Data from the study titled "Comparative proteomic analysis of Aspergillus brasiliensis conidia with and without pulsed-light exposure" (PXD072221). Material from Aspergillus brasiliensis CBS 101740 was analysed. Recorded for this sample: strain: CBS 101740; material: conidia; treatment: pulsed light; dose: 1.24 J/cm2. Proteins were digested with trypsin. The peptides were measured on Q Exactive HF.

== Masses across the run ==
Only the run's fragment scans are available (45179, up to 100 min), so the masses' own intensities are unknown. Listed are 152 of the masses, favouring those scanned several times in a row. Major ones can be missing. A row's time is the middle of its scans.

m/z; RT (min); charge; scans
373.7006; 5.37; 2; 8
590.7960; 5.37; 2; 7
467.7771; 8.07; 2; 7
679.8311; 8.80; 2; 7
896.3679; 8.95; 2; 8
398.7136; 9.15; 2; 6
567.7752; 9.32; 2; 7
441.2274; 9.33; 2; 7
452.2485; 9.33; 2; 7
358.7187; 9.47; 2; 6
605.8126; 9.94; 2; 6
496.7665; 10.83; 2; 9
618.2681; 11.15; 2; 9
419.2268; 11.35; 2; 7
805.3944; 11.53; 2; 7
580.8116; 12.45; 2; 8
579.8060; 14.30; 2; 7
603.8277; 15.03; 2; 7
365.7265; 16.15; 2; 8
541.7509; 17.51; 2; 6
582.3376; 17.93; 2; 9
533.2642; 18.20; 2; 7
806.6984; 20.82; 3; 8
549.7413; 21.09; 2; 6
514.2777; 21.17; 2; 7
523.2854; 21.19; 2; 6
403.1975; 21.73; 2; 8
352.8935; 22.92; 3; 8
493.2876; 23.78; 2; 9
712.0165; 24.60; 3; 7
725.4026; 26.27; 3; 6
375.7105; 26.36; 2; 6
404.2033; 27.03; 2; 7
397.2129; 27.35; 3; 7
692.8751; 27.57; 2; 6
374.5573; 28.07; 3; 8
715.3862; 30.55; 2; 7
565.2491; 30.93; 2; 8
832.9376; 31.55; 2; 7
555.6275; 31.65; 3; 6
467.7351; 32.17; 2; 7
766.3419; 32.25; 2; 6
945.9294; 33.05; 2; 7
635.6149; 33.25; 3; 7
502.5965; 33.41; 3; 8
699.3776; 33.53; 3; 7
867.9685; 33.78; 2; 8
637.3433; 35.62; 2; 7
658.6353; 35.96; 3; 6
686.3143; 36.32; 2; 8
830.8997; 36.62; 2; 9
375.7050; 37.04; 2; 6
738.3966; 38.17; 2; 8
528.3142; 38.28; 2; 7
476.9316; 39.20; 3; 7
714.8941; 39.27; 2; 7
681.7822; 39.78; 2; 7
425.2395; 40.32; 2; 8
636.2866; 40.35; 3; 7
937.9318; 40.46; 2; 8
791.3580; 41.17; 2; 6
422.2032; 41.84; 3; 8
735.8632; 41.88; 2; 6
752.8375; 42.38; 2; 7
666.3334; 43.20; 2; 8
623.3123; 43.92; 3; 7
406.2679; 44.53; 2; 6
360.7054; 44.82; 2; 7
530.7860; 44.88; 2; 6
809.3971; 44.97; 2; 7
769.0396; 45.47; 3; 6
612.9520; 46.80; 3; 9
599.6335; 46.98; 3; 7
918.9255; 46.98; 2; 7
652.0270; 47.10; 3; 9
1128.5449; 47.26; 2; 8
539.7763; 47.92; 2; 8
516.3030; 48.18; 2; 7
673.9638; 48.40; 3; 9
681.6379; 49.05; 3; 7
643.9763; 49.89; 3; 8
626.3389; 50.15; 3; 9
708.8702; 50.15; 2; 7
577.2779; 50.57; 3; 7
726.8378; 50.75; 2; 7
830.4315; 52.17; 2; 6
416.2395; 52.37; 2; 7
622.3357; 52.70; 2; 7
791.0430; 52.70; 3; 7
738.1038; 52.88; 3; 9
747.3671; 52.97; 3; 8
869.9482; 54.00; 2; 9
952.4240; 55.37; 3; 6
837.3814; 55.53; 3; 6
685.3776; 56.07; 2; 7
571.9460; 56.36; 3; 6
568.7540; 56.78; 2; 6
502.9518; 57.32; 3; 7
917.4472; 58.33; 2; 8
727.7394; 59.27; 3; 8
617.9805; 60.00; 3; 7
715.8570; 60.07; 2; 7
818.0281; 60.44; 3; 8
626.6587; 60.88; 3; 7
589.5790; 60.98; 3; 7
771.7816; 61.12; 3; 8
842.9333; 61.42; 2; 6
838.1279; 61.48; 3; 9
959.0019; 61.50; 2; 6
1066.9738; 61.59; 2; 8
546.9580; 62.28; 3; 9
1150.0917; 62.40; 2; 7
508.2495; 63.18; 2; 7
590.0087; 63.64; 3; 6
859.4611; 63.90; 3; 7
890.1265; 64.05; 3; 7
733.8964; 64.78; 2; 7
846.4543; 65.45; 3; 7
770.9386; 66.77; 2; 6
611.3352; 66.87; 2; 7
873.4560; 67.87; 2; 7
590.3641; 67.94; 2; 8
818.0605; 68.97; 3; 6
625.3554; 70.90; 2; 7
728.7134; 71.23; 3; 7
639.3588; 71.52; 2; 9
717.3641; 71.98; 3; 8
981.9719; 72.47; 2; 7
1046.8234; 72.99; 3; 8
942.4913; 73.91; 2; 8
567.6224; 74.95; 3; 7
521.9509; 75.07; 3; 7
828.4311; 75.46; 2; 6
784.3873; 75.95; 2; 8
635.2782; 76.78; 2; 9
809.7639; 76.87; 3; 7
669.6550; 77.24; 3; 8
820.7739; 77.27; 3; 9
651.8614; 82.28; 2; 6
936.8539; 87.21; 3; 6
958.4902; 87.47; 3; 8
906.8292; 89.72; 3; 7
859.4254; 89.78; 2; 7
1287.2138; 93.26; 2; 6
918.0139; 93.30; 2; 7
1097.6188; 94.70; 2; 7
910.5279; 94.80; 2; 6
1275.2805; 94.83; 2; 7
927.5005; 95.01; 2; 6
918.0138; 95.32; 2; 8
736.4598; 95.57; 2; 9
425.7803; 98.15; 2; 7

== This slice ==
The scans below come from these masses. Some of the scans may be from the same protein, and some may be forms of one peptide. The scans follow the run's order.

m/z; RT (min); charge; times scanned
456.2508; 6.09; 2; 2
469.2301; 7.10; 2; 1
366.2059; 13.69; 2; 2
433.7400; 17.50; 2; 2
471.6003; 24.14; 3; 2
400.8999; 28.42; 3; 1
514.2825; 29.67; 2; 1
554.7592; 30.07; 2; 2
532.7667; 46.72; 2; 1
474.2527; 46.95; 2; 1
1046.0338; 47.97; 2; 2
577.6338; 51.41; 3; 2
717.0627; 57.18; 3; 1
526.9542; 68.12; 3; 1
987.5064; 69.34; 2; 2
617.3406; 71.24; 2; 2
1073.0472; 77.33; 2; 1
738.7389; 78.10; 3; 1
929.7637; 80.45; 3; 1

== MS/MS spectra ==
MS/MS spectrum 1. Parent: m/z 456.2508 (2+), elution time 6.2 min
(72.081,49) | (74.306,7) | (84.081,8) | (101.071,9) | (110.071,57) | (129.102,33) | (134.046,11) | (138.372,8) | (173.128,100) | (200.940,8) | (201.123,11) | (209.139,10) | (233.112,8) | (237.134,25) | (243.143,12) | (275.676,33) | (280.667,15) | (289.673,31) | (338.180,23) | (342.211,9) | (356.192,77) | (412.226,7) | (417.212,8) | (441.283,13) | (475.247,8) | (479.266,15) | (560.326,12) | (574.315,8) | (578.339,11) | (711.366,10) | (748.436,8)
What each peak is: 72.081 is imm V; 84.081 is imm K-NH3; 110.071 is imm H; 129.102 is y1-H2O; 173.128 is a2; 201.123 is b2; 209.139 is int VH-CO; 237.134 is int VH; 243.143 is y5-H2O++; 338.180 is b3; 356.192 is y7++; 574.315 is y6; 711.366 is y7
Leading candidate: TVHAELGGK (85%) or other (15%)

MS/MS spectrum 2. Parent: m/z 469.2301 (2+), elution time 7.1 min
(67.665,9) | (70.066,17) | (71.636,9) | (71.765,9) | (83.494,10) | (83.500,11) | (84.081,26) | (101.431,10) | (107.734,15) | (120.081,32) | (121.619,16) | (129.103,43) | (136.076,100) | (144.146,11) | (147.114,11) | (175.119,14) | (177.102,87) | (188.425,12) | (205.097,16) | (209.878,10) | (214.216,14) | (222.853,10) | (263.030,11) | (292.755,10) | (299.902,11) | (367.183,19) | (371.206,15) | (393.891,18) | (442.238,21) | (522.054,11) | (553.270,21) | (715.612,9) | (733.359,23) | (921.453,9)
What each peak is: 84.081 is imm K-NH3; 120.081 is imm F; 129.103 is y1-H2O; 136.076 is imm Y; 147.114 is y1; 177.102 is a2; 205.097 is b2; 367.183 is y6++; 371.206 is y3; 442.238 is y4; 553.270 is y5-NH3; 733.359 is y6
Leading candidate: GFYQASHK (95%)

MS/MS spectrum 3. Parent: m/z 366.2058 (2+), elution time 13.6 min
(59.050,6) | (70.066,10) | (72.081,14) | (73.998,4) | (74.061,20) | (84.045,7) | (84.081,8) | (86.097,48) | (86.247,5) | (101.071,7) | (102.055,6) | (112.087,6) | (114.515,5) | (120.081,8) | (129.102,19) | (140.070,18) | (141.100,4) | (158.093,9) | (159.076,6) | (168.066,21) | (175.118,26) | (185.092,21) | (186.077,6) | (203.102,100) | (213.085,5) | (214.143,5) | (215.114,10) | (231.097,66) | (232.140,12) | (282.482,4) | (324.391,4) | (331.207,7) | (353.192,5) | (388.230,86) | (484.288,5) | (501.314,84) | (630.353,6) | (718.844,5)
What each peak is: 72.081 is imm V; 74.061 is a1; 84.045 is imm E-H2O; 86.097 is imm L/I; 102.055 is imm E; 112.087 is imm R-NH3; 158.093 is y1-NH3; 175.118 is y1; 203.102 is a2; 213.085 is b2-H2O; 215.114 is y2-NH3; 231.097 is b2; 232.140 is y2; 331.207 is y3; 388.230 is y4; 484.288 is y5-NH3; 501.314 is y5; 630.353 is y6
Leading candidate: TEIGVGR (99%)

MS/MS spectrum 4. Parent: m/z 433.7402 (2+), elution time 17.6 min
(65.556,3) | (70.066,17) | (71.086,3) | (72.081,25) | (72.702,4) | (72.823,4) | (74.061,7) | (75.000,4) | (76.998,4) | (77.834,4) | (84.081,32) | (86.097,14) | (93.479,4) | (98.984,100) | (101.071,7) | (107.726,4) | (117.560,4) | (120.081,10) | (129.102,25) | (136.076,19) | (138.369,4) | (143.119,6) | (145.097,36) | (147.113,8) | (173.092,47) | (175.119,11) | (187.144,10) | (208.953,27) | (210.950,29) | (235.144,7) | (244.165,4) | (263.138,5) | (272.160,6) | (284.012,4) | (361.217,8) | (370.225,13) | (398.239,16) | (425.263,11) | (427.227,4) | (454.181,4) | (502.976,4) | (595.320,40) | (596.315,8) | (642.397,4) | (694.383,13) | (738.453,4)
What each peak is: 72.081 is imm V; 74.061 is a1; 136.076 is imm Y; 145.097 is a2; 173.092 is b2; 175.119 is y1; 244.165 is a3; 272.160 is b3; 361.217 is y3; 595.320 is y5; 694.383 is y6
Leading candidate: TAVYAVSR (90%)

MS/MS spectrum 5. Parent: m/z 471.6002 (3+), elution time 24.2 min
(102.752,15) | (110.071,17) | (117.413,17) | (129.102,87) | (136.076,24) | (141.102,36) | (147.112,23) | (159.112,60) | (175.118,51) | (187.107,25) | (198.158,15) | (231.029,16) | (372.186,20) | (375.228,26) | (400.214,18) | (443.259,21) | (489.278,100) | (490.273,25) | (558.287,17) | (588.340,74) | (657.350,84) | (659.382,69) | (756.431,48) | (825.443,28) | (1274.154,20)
What each peak is: 159.112 is a2; 175.118 is y1; 187.107 is b2; 372.186 is int AKGD; 375.228 is y3; 400.214 is int KGDV; 443.259 is b5; 489.278 is y4; 558.287 is b6; 588.340 is y5; 657.350 is b7; 659.382 is y6; 756.431 is y7; 825.443 is b9
Leading candidate: SVAKGDVPAVNSIR (99%)

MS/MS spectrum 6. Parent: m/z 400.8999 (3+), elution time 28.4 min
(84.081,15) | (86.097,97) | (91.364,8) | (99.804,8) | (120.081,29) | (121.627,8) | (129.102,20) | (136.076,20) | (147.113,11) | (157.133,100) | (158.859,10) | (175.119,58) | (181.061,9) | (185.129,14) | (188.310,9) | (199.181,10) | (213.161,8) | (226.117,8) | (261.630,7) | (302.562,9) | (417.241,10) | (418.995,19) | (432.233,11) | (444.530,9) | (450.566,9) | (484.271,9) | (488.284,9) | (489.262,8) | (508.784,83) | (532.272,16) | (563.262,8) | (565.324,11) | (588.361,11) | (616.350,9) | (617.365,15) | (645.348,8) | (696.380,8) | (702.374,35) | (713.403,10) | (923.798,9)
What each peak is: 86.097 is imm L/I; 120.081 is imm F; 157.133 is a2; 175.119 is y1; 185.129 is b2; 226.117 is int QP; 417.241 is y3; 432.233 is int FRQ; 488.284 is y4; 508.784 is y8++; 565.324 is y9++; 588.361 is a5; 616.350 is b5; 696.380 is b6-NH3; 713.403 is b6
Leading candidate: AIFRQPALER (99%)

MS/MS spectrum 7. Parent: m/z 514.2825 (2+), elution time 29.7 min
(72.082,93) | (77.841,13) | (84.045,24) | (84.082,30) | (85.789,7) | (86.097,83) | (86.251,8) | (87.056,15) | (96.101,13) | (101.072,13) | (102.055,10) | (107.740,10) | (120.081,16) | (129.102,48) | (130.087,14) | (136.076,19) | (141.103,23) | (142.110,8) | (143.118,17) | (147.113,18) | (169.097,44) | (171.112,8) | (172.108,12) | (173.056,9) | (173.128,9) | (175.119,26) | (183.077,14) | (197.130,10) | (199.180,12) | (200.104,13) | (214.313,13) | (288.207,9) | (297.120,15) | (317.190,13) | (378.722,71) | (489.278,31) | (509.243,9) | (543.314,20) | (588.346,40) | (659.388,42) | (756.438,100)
Against scan 5, the neutral mass is about 385.23 Da lighter. Shared peaks include scan 5's y1, y4, y5, y6 and y7. Moved by the same mass: that scan's b6 to 173.056 (b2 here).
What each peak is: 72.082 is imm V; 86.097 is imm L/I; 87.056 is imm N; 141.103 is int PA-CO; 143.118 is int AV-CO; 169.097 is int PA; 171.112 is int AV; 173.056 is b2; 175.119 is y1; 197.130 is int VP; 288.207 is y2; 378.722 is y7++; 489.278 is y4; 588.346 is y5; 659.388 is y6; 756.438 is y7
Leading candidate: GDVPAVNSIR (99%)

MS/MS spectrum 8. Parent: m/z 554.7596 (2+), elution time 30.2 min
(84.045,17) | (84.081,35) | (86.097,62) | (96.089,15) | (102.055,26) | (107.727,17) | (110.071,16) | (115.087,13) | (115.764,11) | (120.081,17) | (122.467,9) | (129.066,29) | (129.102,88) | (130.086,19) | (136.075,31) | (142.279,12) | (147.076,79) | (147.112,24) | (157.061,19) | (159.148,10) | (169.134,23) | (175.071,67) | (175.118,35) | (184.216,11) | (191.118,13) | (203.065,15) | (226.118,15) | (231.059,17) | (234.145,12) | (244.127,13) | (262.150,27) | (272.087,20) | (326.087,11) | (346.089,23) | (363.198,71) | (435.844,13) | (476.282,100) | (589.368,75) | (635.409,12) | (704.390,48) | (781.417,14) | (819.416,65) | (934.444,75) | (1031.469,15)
What each peak is: 86.097 is imm L/I; 147.076 is a2; 157.061 is b2-H2O; 175.071 is b2; 175.118 is y1; 203.065 is int SD; 231.059 is int DD; 262.150 is y2; 272.087 is b3-H2O; 346.089 is int DDD; 363.198 is y3; 476.282 is y4; 589.368 is y5; 704.390 is y6; 819.416 is y7; 934.444 is y8
Leading candidate: SSDDDLLTSR (99%)

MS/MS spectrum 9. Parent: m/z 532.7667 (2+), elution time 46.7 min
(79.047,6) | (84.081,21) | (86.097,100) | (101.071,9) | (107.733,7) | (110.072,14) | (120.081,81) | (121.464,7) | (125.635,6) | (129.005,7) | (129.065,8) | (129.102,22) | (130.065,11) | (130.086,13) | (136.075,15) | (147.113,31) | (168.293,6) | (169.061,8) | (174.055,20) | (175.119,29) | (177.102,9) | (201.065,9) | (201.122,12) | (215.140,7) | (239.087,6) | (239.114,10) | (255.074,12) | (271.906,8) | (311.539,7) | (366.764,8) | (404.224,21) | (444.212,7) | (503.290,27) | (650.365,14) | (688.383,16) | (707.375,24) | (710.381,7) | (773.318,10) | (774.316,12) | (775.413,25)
What each peak is: no ion series assigned
Leading candidate: unknown

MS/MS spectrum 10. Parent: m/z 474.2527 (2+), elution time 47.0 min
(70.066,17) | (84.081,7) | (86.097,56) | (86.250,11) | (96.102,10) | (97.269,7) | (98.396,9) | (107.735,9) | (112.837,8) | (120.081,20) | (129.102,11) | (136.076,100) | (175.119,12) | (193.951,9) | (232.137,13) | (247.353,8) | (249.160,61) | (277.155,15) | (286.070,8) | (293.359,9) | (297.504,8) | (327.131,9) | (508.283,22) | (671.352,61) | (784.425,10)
What each peak is: 86.097 is imm L/I; 136.076 is imm Y; 175.119 is y1; 232.137 is y2; 249.160 is a2; 277.155 is b2; 327.131 is int YY; 508.283 is y4; 671.352 is y5; 784.425 is y6
Leading candidate: YLYYLGR (99%)

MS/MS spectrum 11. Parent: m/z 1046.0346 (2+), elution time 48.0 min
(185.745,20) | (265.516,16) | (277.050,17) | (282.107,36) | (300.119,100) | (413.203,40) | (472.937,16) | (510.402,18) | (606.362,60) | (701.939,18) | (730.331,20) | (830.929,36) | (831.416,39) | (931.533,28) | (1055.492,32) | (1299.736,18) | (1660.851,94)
What each peak is: 300.119 is b3-H2O; 413.203 is b4-H2O; 606.362 is y5; 830.929 is y16++; 931.533 is y8; 1660.851 is y16
Leading candidate: (+42.01)-SSTIPTTSGGTQPLDPYKAK (60%) or other (40%)

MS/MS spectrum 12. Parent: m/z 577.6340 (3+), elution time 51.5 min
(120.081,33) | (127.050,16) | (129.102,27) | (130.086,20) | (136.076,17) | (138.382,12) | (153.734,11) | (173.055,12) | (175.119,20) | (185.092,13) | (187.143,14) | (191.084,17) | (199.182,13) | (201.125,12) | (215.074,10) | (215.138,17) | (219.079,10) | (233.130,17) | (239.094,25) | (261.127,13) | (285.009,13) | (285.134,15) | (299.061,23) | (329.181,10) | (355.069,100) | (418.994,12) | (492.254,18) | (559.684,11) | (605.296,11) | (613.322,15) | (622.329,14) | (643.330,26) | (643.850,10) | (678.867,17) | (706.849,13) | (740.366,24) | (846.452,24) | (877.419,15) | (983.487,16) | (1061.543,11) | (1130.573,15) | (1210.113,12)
What each peak is: 120.081 is imm F; 129.102 is y1-H2O; 130.086 is y1-NH3; 173.055 is b2; 329.181 is int TNL; 492.254 is y8++; 613.322 is y10-H2O++; 622.329 is y10++; 678.867 is y11++; 846.452 is y7; 983.487 is y8; 1130.573 is y9
Leading candidate: GDTTLIFHTNLFSHK (90%)

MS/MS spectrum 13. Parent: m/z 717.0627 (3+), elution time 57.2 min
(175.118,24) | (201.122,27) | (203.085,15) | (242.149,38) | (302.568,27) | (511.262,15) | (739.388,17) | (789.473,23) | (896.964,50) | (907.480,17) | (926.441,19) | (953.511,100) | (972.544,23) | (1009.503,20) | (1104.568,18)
What each peak is: 175.118 is y1; 242.149 is b2; 896.964 is y16++; 953.511 is y17++
Leading candidate: QLLGSGHPTLDKVAKYYTR selected as M+2 (60%) or other (40%)

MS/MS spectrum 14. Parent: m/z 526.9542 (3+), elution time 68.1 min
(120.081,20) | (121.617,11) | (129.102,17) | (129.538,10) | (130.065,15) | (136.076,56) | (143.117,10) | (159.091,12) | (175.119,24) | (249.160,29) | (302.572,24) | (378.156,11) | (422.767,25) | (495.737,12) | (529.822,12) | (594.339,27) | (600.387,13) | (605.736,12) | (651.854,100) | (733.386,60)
What each peak is: 136.076 is imm Y; 175.119 is y1; 249.160 is a2; 422.767 is y7++; 529.822 is y9++; 594.339 is y10++; 651.854 is y11++; 733.386 is y12++
Leading candidate: LYDEVDRLVSTLR (99%)

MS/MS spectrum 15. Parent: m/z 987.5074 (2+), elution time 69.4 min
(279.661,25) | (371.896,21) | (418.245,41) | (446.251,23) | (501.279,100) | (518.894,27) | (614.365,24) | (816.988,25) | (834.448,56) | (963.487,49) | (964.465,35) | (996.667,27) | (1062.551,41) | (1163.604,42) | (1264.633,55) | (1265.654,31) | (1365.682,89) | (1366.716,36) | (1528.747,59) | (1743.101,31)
What each peak is: 501.279 is y5; 614.365 is y6; 834.448 is y8; 963.487 is y9; 1062.551 is y10; 1163.604 is y11; 1264.633 is y12; 1365.682 is y13; 1528.747 is y14
Leading candidate: FAGGLYTTTVEGYIPATGR (90%)

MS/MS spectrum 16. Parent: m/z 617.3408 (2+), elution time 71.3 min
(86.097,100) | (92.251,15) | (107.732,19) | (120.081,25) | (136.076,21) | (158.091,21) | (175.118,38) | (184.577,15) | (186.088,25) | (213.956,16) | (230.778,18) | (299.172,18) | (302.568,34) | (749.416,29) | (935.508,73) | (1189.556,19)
What each peak is: 86.097 is imm L/I; 136.076 is imm Y; 158.091 is a2; 175.118 is y1; 186.088 is b2; 299.172 is b3; 749.416 is y6; 935.508 is y7
Leading candidate: NAIWYGLLQR (90%)

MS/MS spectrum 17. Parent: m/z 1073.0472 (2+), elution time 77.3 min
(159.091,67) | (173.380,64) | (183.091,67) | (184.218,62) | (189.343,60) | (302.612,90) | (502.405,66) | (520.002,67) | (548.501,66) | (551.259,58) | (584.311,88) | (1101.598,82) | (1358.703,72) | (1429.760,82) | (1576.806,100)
What each peak is: 159.091 is imm W; 551.259 is b5-NH3; 584.311 is y5; 1101.598 is y10; 1358.703 is y12; 1429.760 is y13; 1576.806 is y14
Leading candidate: WNPAVFAEQGYVVVTPNPR selected as M+1 (85%) or other (15%)

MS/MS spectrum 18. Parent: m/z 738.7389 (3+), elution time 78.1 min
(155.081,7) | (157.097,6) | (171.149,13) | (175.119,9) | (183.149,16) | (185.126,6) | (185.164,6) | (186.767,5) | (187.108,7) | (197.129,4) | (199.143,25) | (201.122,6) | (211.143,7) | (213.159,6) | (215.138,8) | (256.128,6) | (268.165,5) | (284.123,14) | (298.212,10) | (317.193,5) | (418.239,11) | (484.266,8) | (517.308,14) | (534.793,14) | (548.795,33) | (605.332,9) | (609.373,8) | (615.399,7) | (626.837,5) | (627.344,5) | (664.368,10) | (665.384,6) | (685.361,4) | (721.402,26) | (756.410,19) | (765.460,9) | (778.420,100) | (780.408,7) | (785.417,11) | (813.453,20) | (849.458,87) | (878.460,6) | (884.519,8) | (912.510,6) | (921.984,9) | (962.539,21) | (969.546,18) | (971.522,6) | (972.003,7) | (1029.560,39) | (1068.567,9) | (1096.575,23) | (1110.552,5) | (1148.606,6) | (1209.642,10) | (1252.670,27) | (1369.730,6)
What each peak is: 155.081 is int GP; 157.097 is b2; 175.119 is y1; 183.149 is int PL-CO; 185.126 is int LA; 197.129 is int VP; 201.122 is int VT; 211.143 is int PL; 284.123 is int PGE; 317.193 is y3; 418.239 is y4; 517.308 is y5; 609.373 is int PLRLE; 626.837 is b12++; 627.344 is b12++ M+1; 721.402 is y7; 765.460 is b7; 778.420 is y8; 849.458 is y9; 962.539 is y10; 969.546 is b9; 1029.560 is y20++; 1148.606 is y12; 1252.670 is b12
Leading candidate: GVPLRLEFGPGELAGGFVTAAR (99%)

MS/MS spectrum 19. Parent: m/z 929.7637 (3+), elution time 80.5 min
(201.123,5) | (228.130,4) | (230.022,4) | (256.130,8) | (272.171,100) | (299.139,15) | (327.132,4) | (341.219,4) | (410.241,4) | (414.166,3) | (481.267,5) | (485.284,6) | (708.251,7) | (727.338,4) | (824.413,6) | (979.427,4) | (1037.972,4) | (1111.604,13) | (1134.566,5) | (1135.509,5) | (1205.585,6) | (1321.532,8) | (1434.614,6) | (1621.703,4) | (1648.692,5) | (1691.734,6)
What each peak is: 256.130 is int SPA; 272.171 is y2; 299.139 is a2; 327.132 is b2; 410.241 is int PALQ; 414.166 is b3; 727.338 is y7; 979.427 is y9; 1135.509 is y11
Leading candidate: YYSPALQAWLGDLGDGVHDGGPEDPR selected as M+2 (30%) or YYSPALQ(+0.98)AWLGDLGDGVHDGGPEDPR selected as M+1 (30%) or other (40%)

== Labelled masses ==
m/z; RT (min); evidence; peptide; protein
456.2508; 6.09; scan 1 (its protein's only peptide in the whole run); TVHAELGGK; aldehyde dehydrogenase (NAD(+)) (A0A1L9UFX7) (rests on one peptide)
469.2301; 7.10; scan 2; GFYQASHK; PCI domain-containing protein (A0A1L9V346)
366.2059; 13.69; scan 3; TEIGVGR; peptidylprolyl isomerase (A0A1L9UYW4)
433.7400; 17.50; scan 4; TAVYAVSR; General stress protein FMN-binding split barrel domain-containing protein (A0A1L9UP40)
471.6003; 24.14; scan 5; SVAKGDVPAVNSIR; General stress protein FMN-binding split barrel domain-containing protein (A0A1L9UP40)
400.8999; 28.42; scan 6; AIFRQPALER; PCI domain-containing protein (A0A1L9V346)
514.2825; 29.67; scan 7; GDVPAVNSIR; General stress protein FMN-binding split barrel domain-containing protein (A0A1L9UP40)
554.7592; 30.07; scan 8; SSDDDLLTSR; General stress protein FMN-binding split barrel domain-containing protein (A0A1L9UP40)
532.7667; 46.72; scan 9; no label; -
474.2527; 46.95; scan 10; YLYYLGR; PCI domain-containing protein (A0A1L9V346)
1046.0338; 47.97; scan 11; (+42.01)-SSTIPTTSGGTQPLDPYKAK (uncertain); General stress protein FMN-binding split barrel domain-containing protein (A0A1L9UP40), if the peptide is right
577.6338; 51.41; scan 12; GDTTLIFHTNLFSHK; General stress protein FMN-binding split barrel domain-containing protein (A0A1L9UP40)
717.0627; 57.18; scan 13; QLLGSGHPTLDKVAKYYTR selected as M+2 (uncertain); PCI domain-containing protein (A0A1L9V346), if the peptide is right
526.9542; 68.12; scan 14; LYDEVDRLVSTLR; proline--tRNA ligase (A0A1L9U5D7)
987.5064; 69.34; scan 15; FAGGLYTTTVEGYIPATGR; proline--tRNA ligase (A0A1L9U5D7)
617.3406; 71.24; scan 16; NAIWYGLLQR; Dipeptidyl-peptidase V (A0A1L9UIV7)
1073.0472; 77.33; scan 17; WNPAVFAEQGYVVVTPNPR selected as M+1; Dipeptidyl-peptidase V (A0A1L9UIV7)
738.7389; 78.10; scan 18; GVPLRLEFGPGELAGGFVTAAR; proline--tRNA ligase (A0A1L9U5D7)
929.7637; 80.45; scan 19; YYSPALQAWLGDLGDGVHDGGPEDPR selected as M+2 (only a guess); General stress protein FMN-binding split barrel domain-containing protein (A0A1L9UP40), if the peptide is right

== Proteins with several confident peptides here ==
- Scans 2, 6 and 10: 3 peptides of PCI domain-containing protein (ASPBRDRAFT_112510, A0A1L9V346). These scans cover residues 393-399, 429-436 and 452-461 of its 1112 residues. Scan 13 may belong here too.
- Scans 4, 5, 7, 8 and 12: 5 peptides of General stress protein FMN-binding split barrel domain-containing protein (ASPBRDRAFT_28729, A0A1L9UP40). These scans cover residues 52-61, 71-85, 162-169 and 182-195 of its 211 residues. Scans 11 and 19 may belong here too.
- Scans 14, 15 and 18: 3 peptides of proline--tRNA ligase (ASPBRDRAFT_187593, A0A1L9U5D7). These scans cover residues 290-308, 402-414 and 441-462 of its 603 residues.
- Scans 16 and 17: 2 peptides of Dipeptidyl-peptidase V (ASPBRDRAFT_30023, A0A1L9UIV7). These scans cover residues 174-183 and 494-512 of its 731 residues.